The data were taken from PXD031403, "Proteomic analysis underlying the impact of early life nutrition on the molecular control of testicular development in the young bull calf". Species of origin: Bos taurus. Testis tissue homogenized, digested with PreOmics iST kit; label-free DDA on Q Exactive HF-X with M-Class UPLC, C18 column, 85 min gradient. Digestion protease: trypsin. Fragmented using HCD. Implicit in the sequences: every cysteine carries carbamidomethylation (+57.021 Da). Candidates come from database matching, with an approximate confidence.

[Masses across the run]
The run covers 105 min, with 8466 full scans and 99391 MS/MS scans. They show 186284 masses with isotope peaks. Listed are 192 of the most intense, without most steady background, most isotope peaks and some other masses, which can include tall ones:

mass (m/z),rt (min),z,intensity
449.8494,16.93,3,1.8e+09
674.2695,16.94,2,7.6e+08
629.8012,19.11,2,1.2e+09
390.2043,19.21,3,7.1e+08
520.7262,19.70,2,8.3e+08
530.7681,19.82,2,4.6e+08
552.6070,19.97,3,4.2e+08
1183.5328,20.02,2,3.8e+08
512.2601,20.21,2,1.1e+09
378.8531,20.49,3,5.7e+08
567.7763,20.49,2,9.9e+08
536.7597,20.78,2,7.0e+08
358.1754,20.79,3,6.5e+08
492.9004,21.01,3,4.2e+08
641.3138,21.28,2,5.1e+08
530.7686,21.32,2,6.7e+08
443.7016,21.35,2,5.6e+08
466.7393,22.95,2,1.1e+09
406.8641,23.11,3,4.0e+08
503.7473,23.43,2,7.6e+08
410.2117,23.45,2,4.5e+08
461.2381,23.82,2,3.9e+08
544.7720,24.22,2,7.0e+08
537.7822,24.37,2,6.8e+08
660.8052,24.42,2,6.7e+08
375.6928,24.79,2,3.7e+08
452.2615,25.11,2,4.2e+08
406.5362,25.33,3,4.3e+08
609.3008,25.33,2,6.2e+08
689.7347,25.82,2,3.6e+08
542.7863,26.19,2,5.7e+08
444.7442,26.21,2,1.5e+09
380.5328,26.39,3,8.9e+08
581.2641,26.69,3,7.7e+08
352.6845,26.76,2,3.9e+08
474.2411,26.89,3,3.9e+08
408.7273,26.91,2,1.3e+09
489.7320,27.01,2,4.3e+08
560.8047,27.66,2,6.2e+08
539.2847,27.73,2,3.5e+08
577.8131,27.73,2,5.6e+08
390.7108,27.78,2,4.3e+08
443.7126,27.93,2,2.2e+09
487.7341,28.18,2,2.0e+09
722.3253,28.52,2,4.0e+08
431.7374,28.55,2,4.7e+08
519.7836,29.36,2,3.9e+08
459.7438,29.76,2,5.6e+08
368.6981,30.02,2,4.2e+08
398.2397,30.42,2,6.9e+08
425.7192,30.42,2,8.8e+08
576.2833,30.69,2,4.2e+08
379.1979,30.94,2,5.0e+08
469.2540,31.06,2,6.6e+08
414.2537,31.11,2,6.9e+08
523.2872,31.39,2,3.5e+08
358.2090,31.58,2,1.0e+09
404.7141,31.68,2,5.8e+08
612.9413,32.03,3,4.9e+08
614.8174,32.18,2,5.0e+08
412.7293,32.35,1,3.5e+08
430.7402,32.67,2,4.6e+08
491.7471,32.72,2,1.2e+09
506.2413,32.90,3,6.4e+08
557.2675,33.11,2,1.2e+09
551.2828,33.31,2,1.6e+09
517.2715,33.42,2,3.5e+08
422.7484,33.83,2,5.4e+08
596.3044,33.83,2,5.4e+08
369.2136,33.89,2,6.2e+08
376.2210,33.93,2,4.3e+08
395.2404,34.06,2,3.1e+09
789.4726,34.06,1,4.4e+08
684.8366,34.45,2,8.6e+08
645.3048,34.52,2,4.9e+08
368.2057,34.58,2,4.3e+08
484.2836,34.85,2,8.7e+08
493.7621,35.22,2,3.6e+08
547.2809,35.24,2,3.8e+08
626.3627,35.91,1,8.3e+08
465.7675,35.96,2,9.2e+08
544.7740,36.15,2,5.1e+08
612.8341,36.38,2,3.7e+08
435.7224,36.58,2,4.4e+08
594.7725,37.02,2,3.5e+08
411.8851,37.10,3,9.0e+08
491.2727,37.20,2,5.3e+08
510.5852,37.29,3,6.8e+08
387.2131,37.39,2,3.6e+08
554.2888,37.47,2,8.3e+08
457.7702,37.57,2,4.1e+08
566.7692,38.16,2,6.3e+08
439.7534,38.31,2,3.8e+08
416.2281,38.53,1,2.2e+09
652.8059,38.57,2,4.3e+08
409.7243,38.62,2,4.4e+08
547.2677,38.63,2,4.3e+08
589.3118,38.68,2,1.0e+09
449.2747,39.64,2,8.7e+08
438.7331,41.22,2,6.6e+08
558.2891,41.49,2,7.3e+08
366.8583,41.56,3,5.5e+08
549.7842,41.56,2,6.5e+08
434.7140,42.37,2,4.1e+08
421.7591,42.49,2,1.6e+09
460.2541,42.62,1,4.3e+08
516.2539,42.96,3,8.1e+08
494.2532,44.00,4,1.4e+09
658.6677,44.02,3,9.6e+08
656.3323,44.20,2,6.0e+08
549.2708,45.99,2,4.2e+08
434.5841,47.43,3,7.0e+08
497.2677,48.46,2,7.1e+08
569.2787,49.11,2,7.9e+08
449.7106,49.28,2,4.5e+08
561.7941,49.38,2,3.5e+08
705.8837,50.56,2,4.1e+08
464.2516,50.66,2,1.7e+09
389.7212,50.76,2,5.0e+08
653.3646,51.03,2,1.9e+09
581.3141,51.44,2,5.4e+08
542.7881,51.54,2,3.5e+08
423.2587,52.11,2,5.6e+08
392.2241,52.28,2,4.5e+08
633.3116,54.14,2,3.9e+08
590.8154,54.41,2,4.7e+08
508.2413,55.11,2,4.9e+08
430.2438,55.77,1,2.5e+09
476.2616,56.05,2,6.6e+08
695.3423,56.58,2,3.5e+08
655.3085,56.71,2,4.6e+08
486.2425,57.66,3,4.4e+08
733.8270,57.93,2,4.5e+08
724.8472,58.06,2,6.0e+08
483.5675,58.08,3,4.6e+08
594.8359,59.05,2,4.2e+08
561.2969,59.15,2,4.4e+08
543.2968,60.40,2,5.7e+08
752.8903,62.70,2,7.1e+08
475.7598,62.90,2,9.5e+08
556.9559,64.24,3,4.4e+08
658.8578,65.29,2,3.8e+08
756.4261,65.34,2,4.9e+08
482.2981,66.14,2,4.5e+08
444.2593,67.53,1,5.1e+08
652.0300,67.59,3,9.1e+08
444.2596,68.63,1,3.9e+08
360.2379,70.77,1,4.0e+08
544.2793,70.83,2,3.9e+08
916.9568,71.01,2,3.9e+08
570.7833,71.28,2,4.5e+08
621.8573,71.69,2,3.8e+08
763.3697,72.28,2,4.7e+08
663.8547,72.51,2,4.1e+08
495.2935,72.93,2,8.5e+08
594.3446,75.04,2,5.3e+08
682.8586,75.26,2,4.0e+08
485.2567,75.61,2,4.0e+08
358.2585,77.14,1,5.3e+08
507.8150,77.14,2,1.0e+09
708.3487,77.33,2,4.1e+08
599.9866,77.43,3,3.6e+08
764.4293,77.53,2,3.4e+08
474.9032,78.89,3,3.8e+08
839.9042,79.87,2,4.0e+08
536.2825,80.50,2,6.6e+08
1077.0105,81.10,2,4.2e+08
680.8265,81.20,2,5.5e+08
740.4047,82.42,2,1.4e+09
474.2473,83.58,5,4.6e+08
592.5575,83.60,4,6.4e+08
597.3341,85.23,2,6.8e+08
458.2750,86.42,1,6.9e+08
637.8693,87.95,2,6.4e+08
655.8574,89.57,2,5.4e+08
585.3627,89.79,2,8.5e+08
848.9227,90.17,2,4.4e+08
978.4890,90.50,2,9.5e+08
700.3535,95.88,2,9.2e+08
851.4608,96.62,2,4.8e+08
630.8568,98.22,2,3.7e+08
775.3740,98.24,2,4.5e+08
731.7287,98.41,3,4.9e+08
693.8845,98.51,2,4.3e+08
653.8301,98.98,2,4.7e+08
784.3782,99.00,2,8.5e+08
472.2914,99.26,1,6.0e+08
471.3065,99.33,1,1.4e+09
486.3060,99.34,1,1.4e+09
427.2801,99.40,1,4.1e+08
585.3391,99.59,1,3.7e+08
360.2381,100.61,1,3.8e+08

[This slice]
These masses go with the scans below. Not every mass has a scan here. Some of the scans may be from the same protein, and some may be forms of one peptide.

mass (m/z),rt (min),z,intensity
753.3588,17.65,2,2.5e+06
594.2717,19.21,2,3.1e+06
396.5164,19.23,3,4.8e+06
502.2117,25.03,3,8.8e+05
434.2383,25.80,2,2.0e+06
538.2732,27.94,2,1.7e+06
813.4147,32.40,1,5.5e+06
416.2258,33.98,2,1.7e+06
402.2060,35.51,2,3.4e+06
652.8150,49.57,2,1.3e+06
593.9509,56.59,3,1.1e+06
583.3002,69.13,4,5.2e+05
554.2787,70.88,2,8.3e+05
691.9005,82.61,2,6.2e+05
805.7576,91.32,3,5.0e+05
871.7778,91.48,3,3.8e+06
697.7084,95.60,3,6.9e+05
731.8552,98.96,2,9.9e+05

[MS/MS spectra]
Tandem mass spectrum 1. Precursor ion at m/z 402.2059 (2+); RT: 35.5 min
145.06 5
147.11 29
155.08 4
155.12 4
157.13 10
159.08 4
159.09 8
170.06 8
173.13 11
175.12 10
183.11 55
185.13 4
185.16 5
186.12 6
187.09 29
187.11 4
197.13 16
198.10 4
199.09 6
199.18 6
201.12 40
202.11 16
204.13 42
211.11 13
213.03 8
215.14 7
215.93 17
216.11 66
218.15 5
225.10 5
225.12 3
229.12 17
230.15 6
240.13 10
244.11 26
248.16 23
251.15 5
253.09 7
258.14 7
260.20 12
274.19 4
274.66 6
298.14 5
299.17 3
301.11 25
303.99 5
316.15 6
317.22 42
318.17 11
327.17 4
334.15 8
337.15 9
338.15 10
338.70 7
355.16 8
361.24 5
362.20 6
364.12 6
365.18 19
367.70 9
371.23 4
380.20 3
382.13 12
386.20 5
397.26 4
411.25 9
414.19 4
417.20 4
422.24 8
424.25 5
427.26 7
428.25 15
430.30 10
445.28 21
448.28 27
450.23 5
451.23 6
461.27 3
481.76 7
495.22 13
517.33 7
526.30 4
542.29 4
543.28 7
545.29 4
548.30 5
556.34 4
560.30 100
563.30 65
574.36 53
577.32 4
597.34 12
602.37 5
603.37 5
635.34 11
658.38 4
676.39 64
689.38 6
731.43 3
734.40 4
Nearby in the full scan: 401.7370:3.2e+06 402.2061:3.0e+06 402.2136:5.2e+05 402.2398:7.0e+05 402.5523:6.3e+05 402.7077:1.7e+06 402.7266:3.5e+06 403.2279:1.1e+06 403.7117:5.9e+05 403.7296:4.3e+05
Interpreted peaks:
147.11  y1+
260.20  y2+
317.22  y3+
445.28  y4+
560.30  y5+
244.11  b2+
427.26  y4-H2O+
428.25  y4-NH3+
542.29  y5-H2O+
543.28  y5-NH3+
365.18  y6-NH3++
216.11  a2+
299.17  internal QGL
301.11  internal DQG
159.09  imm W
Proposed peptide: GWDQGLK
Estimated probability: 99%
From: peptidylprolyl isomerase (FKBP14, A0A3Q1LWI1)

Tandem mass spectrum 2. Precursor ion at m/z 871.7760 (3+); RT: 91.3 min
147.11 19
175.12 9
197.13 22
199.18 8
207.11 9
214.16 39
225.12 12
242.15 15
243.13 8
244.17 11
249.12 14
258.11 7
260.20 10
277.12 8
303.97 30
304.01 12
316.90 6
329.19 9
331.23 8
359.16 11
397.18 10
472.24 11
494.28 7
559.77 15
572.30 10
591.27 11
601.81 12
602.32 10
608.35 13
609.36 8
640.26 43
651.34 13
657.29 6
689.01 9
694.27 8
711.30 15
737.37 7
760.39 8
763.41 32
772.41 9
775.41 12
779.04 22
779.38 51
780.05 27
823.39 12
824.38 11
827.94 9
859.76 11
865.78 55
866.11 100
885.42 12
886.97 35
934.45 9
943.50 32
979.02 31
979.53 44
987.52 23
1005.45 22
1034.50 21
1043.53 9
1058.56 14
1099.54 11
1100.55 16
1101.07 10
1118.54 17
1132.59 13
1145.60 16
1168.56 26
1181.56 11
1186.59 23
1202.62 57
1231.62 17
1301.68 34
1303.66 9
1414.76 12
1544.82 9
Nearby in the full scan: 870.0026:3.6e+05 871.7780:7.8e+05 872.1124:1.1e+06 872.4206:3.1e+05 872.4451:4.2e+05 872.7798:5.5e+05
Interpreted peaks:
147.11  y1+
260.20  y2+
331.23  y3+
608.35  y5+
737.37  y6+
987.52  y8+
1058.56  y9+
1145.60  y10+
1202.62  y11+
601.81  y11++
1301.68  y12+
651.34  y12++
1414.76  y13+
772.41  y14++
886.97  y16++
943.50  y17++
979.02  y18++
1043.53  y19++
1100.55  y20++
1186.59  y22++
242.15  b2+
657.29  b6+
763.41  y14-H2O++
827.94  y15-NH3++
225.12  b2-NH3+
397.18  b4-NH3+
640.26  b6-NH3+
711.30  b7-NH3+
823.39  b8-H2O+
824.38  b8-NH3+
1181.56  b11-H2O+
1168.56  b22-H2O++
214.16  a2+
865.78  prec-H2O+++
866.11  prec-NH3+++
243.13  internal EI
258.11  internal QE
359.16  internal TQE
472.24  internal ITQE
979.53  y18++ 13C
Proposed peptide: QLGDNEAITQEIVGSAHLENYALK
Estimated probability: 99%
From: Vacuolar protein sorting-associated protein VTA1 homolog (VTA1, Q32L63)

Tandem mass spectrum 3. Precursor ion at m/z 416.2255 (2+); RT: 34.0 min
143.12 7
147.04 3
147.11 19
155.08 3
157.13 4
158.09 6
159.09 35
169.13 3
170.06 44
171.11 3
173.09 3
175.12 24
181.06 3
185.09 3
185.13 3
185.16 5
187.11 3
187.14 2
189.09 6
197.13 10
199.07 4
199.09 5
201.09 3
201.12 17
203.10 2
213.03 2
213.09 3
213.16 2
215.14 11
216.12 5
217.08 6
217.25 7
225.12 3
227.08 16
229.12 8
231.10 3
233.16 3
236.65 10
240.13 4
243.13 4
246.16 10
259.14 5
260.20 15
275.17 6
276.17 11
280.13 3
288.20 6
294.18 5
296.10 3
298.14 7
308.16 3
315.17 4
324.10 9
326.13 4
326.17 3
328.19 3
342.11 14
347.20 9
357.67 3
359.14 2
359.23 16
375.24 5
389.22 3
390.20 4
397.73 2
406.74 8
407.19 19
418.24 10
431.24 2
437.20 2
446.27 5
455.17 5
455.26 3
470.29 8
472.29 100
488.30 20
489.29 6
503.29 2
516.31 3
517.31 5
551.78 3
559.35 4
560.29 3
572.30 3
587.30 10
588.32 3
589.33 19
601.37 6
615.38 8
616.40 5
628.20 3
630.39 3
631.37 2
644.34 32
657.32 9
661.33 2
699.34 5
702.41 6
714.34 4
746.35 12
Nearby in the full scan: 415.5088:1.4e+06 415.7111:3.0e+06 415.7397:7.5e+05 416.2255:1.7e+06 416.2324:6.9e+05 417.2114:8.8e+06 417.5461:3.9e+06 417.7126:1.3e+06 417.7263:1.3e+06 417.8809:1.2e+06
Interpreted peaks:
175.12  y1+
246.16  y2+
347.20  y3+
631.37  y5+
702.41  y6+
201.09  b2+
657.32  b6+
158.09  y1-NH3+
173.09  a2+
Proposed peptide: EAQRTAR
Estimated probability: 30%
Other possibilities: something unlisted [70%]
From: Apical junction component 1 homolog (AJM1, E1B9Y2), if the peptide is right
Probable second peptide in the scan: WGDPVTR, 2+, precursor 415.71. Ions: y2+ 276.17, b3+ 359.14, y3+ 375.24, y4+ 472.29, y6+ 644.34

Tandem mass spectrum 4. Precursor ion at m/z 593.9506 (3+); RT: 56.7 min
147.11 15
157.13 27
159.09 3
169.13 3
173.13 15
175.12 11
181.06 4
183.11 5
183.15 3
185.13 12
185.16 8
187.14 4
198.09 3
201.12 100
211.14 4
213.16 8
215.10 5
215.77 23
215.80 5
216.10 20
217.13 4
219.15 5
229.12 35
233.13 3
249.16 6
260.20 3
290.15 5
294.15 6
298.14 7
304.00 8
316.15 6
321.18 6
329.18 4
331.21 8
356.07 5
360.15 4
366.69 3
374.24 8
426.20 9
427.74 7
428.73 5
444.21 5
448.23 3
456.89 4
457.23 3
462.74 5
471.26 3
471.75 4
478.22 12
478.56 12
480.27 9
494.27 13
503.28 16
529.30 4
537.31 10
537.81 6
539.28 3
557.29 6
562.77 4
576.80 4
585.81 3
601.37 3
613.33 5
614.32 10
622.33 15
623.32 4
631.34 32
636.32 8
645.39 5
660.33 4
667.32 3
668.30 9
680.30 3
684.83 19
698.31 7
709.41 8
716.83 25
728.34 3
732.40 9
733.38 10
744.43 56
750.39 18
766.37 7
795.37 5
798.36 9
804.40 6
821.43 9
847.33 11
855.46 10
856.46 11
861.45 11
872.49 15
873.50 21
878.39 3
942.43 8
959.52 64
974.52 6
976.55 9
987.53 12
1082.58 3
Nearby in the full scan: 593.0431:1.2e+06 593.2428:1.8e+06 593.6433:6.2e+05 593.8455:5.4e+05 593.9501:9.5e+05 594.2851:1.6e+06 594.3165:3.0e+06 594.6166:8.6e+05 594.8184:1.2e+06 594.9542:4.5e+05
Interpreted peaks:
147.11  y1+
294.15  y2+
668.30  y12++
716.83  y13++
478.22  y13+++
798.36  y14++
185.13  b2+
684.83  y13-CH4SO++
766.37  y14-CH4SO++
157.13  a2+
478.56  y13+++ 13C
Proposed peptide: AIYPFDGHNEGTLAM[Oxidation]K
Estimated probability: 90%
From: Formin-binding protein 1-like (FNBP1L, A0A3Q1MAC0)
Probable second peptide in the scan: DLSQLQENLK, 2+, precursor 594.32. Ions: b2+ 229.12, y2+ 260.20, b3+ 316.15, y3+ 374.24, b4+ 444.21, y4+ 503.28, b5+ 557.29, y5+ 631.34, y6+ 744.43, y7+ 872.49, y8+ 959.52

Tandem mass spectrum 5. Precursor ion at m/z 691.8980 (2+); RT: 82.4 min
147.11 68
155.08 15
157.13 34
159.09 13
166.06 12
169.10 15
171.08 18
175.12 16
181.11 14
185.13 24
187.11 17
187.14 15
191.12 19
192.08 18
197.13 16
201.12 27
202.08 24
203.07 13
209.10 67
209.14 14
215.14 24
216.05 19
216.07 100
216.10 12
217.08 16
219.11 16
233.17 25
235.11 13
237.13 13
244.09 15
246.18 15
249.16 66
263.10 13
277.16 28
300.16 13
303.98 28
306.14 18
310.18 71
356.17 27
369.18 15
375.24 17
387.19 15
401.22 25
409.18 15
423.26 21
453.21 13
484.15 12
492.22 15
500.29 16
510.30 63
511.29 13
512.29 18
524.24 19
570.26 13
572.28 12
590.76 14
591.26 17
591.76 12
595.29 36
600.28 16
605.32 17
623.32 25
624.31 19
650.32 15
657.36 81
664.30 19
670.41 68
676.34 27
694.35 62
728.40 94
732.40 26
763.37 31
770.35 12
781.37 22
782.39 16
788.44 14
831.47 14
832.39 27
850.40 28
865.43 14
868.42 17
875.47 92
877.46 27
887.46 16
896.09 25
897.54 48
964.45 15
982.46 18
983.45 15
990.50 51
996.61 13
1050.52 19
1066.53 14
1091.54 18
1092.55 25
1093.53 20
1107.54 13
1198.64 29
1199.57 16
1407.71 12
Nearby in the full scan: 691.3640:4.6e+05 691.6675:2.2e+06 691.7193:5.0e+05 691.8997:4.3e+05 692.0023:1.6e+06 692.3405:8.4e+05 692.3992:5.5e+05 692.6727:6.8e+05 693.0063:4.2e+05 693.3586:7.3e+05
Interpreted peaks:
147.11  y1+
246.18  y2+
670.41  y6+
897.54  y8+
996.61  y9+
185.13  b2+
300.16  b3+
387.19  b4+
369.18  b4-H2O+
157.13  a2+
Proposed peptide: IADSVNLPLDVVK
Estimated probability: 90%
From: Zinc finger E-box-binding homeobox 1 (ZEB1, F1N264)
Probable second peptide in the scan: VDGHTLASSNTDFAFSLYK, 3+, precursor 691.67. Ions: y2+ 310.18, y3+ 423.26, b6+ 623.32, y5+ 657.36, b7+ 694.35, y6+ 728.40, b9+ 868.42, y7+ 875.47, b10+ 982.46, y8+ 990.50, y9+ 1091.54

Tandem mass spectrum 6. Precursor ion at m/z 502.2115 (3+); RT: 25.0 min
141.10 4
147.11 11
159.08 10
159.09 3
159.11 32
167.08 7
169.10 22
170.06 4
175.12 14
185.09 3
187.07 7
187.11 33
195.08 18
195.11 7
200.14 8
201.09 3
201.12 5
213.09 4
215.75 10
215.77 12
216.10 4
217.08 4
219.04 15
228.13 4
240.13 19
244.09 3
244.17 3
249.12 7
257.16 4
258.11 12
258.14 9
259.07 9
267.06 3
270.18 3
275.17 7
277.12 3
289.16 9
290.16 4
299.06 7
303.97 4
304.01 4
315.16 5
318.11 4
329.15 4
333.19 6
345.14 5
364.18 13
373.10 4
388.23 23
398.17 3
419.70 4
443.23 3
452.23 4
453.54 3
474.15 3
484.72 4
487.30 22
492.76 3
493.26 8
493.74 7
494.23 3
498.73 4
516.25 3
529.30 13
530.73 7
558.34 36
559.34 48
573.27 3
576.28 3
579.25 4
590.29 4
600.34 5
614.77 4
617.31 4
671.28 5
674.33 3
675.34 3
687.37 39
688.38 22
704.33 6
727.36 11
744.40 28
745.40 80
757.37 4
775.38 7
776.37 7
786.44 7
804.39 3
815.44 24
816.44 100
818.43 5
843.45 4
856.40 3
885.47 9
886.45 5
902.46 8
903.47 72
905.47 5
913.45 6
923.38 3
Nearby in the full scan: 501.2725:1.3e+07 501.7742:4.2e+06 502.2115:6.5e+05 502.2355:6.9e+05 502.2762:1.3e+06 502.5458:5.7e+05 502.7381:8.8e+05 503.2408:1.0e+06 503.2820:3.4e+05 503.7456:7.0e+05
Interpreted peaks:
147.11  y1+
275.17  y2+
576.28  y4+
530.73  y8++
579.25  y9++
614.77  y10++
257.16  y2-H2O+
258.14  y2-NH3+
498.73  y8-CH4SO++
213.09  b2-CH4SO+
259.07  b2-H2O+
159.09  imm W
Proposed peptide: EM[Oxidation]APHM[Oxidation]AEWDQK
Estimated probability: 90%
From: Isobutyryl-CoA dehydrogenase, mitochondrial (ACAD8, Q0NXR6)

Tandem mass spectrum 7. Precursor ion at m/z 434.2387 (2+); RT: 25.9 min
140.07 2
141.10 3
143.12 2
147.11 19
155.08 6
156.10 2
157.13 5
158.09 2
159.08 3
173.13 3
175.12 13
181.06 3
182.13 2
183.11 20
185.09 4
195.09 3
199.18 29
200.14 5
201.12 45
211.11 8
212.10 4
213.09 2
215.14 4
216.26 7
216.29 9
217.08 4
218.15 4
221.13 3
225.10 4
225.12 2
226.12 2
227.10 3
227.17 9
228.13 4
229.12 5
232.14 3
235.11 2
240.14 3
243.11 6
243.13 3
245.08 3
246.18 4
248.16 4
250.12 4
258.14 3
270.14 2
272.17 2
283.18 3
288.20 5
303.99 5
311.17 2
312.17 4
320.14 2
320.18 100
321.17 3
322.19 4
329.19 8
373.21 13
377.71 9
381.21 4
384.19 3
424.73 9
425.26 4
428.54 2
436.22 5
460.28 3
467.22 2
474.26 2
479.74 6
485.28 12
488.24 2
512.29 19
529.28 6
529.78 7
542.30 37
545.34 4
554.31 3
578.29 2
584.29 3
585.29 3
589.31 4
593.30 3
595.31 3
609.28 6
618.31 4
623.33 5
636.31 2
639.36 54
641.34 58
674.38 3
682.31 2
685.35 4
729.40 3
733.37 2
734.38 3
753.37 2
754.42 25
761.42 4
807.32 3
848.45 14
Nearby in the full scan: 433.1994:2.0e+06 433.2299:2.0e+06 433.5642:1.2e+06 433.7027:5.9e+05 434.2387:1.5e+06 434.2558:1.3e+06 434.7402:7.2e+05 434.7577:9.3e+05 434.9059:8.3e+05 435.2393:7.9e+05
Interpreted peaks:
175.12  y1+
272.17  y2+
329.19  y3+
485.28  y5+
542.30  y6+
639.36  y7+
320.18  y7++
229.12  b2+
158.09  y1-NH3+
312.17  y3-NH3+
211.11  b2-H2O+
578.29  b7-H2O+
201.12  a2+
212.10  internal PGG
311.17  internal VPGG
Proposed peptide: EVPGGVGPR
Estimated probability: 99%
From: Kinesin light chain (KLC2, Q08DH4)

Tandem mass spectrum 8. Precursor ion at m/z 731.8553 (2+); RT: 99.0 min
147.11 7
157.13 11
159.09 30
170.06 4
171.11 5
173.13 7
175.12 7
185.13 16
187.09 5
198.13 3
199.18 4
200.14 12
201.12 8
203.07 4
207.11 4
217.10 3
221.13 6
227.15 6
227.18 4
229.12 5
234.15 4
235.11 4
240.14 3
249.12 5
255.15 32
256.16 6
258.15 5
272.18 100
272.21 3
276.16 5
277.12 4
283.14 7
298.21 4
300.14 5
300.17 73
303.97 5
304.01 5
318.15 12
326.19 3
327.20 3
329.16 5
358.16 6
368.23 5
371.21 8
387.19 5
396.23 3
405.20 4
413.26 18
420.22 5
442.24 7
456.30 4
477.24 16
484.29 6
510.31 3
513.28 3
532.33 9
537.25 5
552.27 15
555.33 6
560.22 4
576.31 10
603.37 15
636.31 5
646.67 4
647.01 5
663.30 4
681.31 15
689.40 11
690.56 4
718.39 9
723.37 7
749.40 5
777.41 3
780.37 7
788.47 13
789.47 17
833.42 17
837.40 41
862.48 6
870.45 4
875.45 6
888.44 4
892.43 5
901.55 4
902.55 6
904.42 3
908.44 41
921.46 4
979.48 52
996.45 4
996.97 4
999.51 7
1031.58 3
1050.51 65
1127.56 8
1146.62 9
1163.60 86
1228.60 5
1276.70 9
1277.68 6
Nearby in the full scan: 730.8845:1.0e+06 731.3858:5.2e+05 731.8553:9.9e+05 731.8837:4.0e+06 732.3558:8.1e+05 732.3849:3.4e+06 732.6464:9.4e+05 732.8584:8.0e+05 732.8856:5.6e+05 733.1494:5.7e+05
Interpreted peaks:
175.12  y1+
532.33  y4+
603.37  y5+
718.39  y6+
833.42  y7+
1127.56  y9+
1228.60  y10+
235.11  b2+
217.10  b2-H2O+
318.15  b3-H2O+
207.11  a2+
Proposed peptide: FSTFFDDAPIFR
Estimated probability: 90%
From: Pre-mRNA-splicing factor ATP-dependent RNA helicase DHX16 (DHX16, E1BF68)
Probable second peptide in the scan: WLLAAAGVEFEEK, 2+, precursor 731.88. Ions: y1+ 147.11, y2+ 276.16, b2+ 300.17, y3+ 405.20, b3+ 413.26, b4+ 484.29, y4+ 552.27, b5+ 555.33, y5+ 681.31, y7+ 837.40, y8+ 908.44, y9+ 979.48, y10+ 1050.51, y11+ 1163.60

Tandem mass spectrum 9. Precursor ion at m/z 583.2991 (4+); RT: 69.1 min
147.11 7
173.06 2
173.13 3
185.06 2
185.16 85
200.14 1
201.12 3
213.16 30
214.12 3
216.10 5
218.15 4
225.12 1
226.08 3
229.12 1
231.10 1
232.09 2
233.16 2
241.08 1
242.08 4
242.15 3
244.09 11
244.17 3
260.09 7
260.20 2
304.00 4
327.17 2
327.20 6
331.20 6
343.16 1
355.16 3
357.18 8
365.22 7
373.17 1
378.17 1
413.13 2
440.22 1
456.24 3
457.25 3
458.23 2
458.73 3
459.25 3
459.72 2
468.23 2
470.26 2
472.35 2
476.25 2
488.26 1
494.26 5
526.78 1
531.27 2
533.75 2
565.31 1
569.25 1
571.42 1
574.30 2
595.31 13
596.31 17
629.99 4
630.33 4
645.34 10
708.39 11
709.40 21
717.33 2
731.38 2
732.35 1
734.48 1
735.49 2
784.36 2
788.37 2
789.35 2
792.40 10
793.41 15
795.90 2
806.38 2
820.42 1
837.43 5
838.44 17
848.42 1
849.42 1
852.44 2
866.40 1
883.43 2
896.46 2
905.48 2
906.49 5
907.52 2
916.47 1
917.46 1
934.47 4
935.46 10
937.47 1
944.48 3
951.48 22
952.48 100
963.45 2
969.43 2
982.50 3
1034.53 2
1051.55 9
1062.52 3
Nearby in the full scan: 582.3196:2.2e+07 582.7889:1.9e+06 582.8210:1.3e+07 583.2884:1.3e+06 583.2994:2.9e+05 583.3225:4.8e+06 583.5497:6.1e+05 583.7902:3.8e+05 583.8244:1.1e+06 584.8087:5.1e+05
Interpreted peaks:
784.36  y6+
883.43  y7+
982.50  y8+
731.38  y13++
795.90  y14++
852.44  y15++
944.48  y17++
629.99  y17+++
242.15  b2+
866.40  y7-NH3+
225.12  b2-NH3+
Proposed peptide: LQSNPSLEGVSHVVVDEVHER
Estimated probability: 90%
From: a variant or close relative of ATP-dependent RNA helicase DHX30 (DHX30, Q2NKY8)

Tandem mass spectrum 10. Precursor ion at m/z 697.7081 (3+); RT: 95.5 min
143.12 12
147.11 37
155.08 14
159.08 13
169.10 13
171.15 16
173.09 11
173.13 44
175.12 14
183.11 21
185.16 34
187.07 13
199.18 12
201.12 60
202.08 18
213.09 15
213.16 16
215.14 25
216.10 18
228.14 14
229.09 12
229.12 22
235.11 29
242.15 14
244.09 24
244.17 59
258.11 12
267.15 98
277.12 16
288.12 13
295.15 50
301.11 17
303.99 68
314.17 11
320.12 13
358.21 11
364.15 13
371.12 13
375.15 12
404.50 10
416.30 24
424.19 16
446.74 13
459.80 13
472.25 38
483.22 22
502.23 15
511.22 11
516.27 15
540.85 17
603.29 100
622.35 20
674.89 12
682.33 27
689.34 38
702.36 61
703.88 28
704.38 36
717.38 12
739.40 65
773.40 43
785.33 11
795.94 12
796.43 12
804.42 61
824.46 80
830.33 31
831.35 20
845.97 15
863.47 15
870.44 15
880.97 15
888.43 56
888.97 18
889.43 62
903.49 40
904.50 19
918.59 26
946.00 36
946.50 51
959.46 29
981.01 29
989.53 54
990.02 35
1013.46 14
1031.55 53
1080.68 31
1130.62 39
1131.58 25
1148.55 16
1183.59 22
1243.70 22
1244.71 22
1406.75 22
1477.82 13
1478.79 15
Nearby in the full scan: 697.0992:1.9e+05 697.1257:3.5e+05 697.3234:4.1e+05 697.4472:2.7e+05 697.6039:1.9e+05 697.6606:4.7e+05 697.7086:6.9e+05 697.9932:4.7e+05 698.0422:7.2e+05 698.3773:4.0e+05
Interpreted peaks:
147.11  y1+
416.30  y3+
717.38  y6+
804.42  y7+
903.49  y8+
1031.55  y9+
516.27  y9++
1130.62  y10+
1243.70  y11+
622.35  y11++
1406.75  y12+
703.88  y12++
1477.82  y13+
739.40  y13++
795.94  y14++
824.46  y15++
888.97  y16++
946.00  y17++
989.53  y18++
201.12  b2+
981.01  y18-NH3++
183.11  b2-H2O+
483.22  b5-H2O+
173.13  a2+
242.15  internal GIA
301.11  internal NEG
704.38  y12++ 13C
946.50  y17++ 13C
1244.71  y11+ 13C
Proposed peptide: ISNEGIAYLVQVSEGDLRK
Estimated probability: 99%
From: Replication factor C subunit 4 (RFC4, A0A3Q1M190)

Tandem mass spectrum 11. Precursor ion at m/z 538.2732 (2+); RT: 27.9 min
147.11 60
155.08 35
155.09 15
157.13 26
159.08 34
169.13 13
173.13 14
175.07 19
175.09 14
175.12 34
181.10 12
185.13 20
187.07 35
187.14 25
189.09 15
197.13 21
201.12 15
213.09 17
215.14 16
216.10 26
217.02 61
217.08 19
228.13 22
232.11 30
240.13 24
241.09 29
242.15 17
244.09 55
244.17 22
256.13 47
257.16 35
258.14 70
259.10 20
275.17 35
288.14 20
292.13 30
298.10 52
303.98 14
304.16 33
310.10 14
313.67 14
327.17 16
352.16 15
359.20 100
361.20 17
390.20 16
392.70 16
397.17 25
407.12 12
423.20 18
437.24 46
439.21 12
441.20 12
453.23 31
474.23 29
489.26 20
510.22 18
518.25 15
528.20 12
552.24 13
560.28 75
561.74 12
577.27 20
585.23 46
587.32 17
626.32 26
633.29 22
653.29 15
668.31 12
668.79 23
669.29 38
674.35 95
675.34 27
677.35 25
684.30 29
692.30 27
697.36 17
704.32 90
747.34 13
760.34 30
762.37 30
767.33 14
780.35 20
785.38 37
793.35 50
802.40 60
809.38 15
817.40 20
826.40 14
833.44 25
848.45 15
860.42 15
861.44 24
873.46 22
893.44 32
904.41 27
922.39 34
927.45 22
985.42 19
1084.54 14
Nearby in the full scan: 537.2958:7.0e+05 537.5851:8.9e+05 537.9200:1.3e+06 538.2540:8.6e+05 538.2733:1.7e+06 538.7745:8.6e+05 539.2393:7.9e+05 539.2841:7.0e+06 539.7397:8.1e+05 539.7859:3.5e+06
Interpreted peaks:
175.12  y1+
359.20  y3+
474.23  y4+
587.32  y5+
674.35  y6+
802.40  y7+
175.07  b2+
785.38  y7-NH3+
392.70  y7-H2O++
256.13  b3-H2O+
Proposed peptide: SSVQSLDPSR
Estimated probability: 99%
From: Protein phosphatase 1 regulatory subunit (PPP1R12C, A0A3Q1LWP2)
Probable second peptide in the scan: HCVMGVTEAHVDQK, 3+, precursor 537.59. Ions: y1+ 147.11, y2+ 275.17, b2+ 298.10, y3+ 390.20, b3+ 397.17, y4+ 489.26, b4+ 528.20, b5+ 585.23, y5+ 626.32, b6+ 684.30, y6+ 697.36, y7+ 826.40, y8+ 927.45, b9+ 985.42

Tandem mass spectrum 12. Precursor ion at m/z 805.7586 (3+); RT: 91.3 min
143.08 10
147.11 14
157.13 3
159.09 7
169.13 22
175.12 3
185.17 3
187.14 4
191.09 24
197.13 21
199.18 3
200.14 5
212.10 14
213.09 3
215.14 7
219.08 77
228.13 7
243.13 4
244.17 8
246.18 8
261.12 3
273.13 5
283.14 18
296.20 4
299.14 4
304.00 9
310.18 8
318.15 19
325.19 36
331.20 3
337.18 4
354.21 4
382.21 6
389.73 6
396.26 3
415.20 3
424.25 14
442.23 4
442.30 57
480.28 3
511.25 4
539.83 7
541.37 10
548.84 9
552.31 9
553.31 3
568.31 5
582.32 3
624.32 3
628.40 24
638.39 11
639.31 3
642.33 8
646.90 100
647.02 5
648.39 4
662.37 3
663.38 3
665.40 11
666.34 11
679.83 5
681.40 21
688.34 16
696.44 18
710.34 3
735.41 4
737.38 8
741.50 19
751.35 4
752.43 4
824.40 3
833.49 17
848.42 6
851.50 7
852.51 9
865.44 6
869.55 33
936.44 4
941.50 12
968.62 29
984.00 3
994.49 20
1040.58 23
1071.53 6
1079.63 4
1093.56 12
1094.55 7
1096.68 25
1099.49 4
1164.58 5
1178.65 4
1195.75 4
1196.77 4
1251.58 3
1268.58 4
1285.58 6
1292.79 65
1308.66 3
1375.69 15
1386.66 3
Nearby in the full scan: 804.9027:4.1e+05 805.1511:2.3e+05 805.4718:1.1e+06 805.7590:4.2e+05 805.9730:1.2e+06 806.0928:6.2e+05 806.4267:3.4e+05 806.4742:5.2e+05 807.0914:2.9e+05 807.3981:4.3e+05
Interpreted peaks:
147.11  y1+
310.18  y2+
480.28  y4+
666.34  y6+
737.38  y7+
865.44  y8+
994.49  y9+
1093.56  y10+
1164.58  y11+
1375.69  y13+
688.34  y13++
582.32  b6+
681.40  b7+
941.50  b9+
1040.58  b10+
848.42  y8-NH3+
679.83  y13-NH3++
1094.55  y21-NH3++
663.38  b7-H2O+
Proposed peptide: LPQGSVVPYVPNAVEQAGEAVYK
Estimated probability: 99%
From: FAD synthase (FLAD1, F6R6Q1)
Probable second peptide in the scan: SMVPVQVQLSVPVVK, 2+, precursor 805.47. Ions: b2+ 219.08, y2+ 246.18, b3+ 318.15, y4+ 442.30, y5+ 541.37, y6+ 628.40, y8+ 869.55, y12+ 1292.79

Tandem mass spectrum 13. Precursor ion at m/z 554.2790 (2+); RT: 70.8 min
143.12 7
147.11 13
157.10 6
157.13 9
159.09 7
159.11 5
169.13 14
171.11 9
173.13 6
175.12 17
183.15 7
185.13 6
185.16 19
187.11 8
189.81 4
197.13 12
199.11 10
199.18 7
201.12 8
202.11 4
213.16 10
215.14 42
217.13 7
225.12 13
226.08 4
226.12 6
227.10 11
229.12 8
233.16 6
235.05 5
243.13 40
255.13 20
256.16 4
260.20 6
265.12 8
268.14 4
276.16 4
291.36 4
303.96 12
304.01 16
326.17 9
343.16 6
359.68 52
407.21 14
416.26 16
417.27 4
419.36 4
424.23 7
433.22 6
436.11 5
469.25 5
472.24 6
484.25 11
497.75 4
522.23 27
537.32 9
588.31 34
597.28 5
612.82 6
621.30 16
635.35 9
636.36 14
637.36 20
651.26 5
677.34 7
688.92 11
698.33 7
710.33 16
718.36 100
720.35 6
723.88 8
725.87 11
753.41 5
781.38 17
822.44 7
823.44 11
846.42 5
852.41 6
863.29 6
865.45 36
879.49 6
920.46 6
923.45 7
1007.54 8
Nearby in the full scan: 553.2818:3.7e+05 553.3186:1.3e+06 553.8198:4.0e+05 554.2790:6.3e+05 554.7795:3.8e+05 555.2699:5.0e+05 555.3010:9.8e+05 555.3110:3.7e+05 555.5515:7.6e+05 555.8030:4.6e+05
Interpreted peaks:
175.12  y1+
407.21  y3+
522.23  y4+
621.30  y5+
718.36  y6+
359.68  y6++
433.22  y7++
243.13  b2+
225.12  b2-H2O+
469.25  b4-H2O+
215.14  a2+
Proposed peptide: ELFPVDTMR
Estimated probability: 99%
From: Isobutyryl-CoA dehydrogenase, mitochondrial (ACAD8, Q0NXR6)

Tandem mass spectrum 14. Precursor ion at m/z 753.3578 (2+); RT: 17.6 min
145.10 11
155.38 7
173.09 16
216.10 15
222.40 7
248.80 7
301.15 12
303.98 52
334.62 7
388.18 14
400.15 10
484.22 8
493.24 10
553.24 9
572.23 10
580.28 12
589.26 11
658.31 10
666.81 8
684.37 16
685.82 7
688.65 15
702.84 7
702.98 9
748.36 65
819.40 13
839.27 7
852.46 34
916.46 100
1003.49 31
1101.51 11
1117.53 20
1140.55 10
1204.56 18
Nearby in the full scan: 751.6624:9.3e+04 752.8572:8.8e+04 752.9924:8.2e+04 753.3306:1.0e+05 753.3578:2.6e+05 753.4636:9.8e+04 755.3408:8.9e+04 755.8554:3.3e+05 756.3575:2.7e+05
Interpreted peaks: none made
Proposed peptide: none found

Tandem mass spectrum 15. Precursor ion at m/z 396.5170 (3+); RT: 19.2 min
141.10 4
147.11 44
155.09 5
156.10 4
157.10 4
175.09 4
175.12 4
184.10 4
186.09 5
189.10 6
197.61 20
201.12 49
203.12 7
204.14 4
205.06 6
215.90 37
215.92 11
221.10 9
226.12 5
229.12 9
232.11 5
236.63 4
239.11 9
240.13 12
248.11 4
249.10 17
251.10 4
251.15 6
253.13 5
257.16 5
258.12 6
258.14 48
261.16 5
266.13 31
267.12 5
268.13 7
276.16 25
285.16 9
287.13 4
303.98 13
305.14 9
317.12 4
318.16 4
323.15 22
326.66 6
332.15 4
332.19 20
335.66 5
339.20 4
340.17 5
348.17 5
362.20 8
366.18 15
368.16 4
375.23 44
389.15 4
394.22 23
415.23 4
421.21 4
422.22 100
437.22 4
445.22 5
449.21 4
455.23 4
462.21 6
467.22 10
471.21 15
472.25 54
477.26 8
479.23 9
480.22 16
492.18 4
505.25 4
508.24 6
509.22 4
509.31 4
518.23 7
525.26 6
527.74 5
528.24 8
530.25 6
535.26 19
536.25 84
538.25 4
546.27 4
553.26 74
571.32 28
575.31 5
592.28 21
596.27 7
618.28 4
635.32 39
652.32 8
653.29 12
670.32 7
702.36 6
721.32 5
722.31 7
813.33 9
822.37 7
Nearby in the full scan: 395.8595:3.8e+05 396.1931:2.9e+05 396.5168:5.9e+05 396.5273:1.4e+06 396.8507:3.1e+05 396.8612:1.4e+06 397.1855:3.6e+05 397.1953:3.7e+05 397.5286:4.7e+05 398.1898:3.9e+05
Interpreted peaks:
147.11  y1+
276.16  y2+
375.23  y3+
535.26  y4+
268.13  y4++
592.28  y5+
721.32  y6+
822.37  y7+
480.22  y8++
229.12  b2+
366.18  b3+
467.22  b4+
596.27  b5+
653.29  b6+
813.33  b7+
258.14  y2-H2O+
518.23  y4-NH3+
471.21  y8-H2O++
527.74  y9-H2O++
528.24  y9-NH3++
348.17  b3-H2O+
449.21  b4-H2O+
201.12  a2+
368.16  internal HTE
389.15  internal CVE
Proposed peptide: DIHTEGCVEK
Estimated probability: 99%
From: CD63 antigen (CD63, Q9XSK2)

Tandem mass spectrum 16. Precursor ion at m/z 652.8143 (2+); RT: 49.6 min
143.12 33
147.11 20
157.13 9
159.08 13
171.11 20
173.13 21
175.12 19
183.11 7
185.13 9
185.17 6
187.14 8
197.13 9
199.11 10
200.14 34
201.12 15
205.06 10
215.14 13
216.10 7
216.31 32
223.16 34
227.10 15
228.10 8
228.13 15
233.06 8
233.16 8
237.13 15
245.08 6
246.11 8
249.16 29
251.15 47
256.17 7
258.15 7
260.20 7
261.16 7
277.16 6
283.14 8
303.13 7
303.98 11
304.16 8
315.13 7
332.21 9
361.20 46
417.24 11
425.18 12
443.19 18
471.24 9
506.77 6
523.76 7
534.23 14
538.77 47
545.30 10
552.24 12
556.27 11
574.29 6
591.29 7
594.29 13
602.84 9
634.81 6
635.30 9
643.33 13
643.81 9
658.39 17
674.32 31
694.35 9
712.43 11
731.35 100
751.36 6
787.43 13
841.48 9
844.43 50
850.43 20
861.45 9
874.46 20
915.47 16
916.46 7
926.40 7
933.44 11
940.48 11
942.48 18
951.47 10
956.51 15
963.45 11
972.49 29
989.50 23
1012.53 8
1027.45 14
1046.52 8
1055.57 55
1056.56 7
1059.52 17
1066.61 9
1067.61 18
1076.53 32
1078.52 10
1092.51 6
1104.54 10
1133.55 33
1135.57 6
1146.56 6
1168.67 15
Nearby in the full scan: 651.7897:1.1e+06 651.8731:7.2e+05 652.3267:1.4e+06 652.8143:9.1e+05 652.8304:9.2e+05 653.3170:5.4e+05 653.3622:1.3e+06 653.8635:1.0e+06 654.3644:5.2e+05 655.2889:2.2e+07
Interpreted peaks:
175.12  y1+
361.20  y2+
674.32  y5+
731.35  y6+
844.43  y7+
915.47  y8+
972.49  y9+
1059.52  y10+
1146.56  y11+
159.08  b2+
246.11  b3+
574.29  b7+
228.10  b3-H2O+
315.13  b4-H2O+
443.19  b6-H2O+
556.27  b7-H2O+
643.81  prec-H2O++
216.10  internal SGA
303.13  internal SSGA
Proposed peptide: TGSSGALGPTDWR
Estimated probability: 99%
From: Protein phosphatase 1 regulatory subunit (PPP1R12C, A0A3Q1LWP2)
Probable second peptide in the scan: HLVDEPQNLIK, 2+, precursor 653.36. Ions: y1+ 147.11, b2+ 251.15, y2+ 260.20, b5+ 594.29, y6+ 712.43, y7+ 841.48, b8+ 933.44, y9+ 1055.57

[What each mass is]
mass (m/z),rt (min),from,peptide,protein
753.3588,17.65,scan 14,unassigned,-
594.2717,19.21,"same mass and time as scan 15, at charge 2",DIHTEGCVEK,CD63
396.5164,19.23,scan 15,DIHTEGCVEK,CD63
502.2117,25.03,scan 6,EM[Oxidation]APHM[Oxidation]AEWDQK,ACAD8
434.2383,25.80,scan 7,EVPGGVGPR,KLC2
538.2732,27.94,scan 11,SSVQSLDPSR,PPP1R12C
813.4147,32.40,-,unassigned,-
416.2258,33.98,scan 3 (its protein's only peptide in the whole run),EAQRTAR (only a guess),"AJM1, if the peptide is right (rests on one peptide)"
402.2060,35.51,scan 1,GWDQGLK,FKBP14
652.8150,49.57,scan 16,TGSSGALGPTDWR,PPP1R12C
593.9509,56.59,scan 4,AIYPFDGHNEGTLAM[Oxidation]K,FNBP1L
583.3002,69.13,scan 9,LQSNPSLEGVSHVVVDEVHER,a variant or close relative of DHX30
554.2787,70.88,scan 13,ELFPVDTMR,ACAD8
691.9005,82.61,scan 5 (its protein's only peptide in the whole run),IADSVNLPLDVVK,ZEB1 (rests on one peptide)
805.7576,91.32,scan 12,LPQGSVVPYVPNAVEQAGEAVYK,FLAD1
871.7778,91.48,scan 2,QLGDNEAITQEIVGSAHLENYALK,VTA1
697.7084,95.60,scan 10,ISNEGIAYLVQVSEGDLRK,RFC4
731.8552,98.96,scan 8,FSTFFDDAPIFR,DHX16

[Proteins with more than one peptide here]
- Scans 6 and 13: 2 peptides of Isobutyryl-CoA dehydrogenase, mitochondrial (ACAD8, Q0NXR6). These scans cover residues 60-80 of its 416 residues.
- Scans 11 and 16: 2 peptides of Protein phosphatase 1 regulatory subunit (PPP1R12C, A0A3Q1LWP2). These scans cover residues 425-437 and 584-593 of its 782 residues.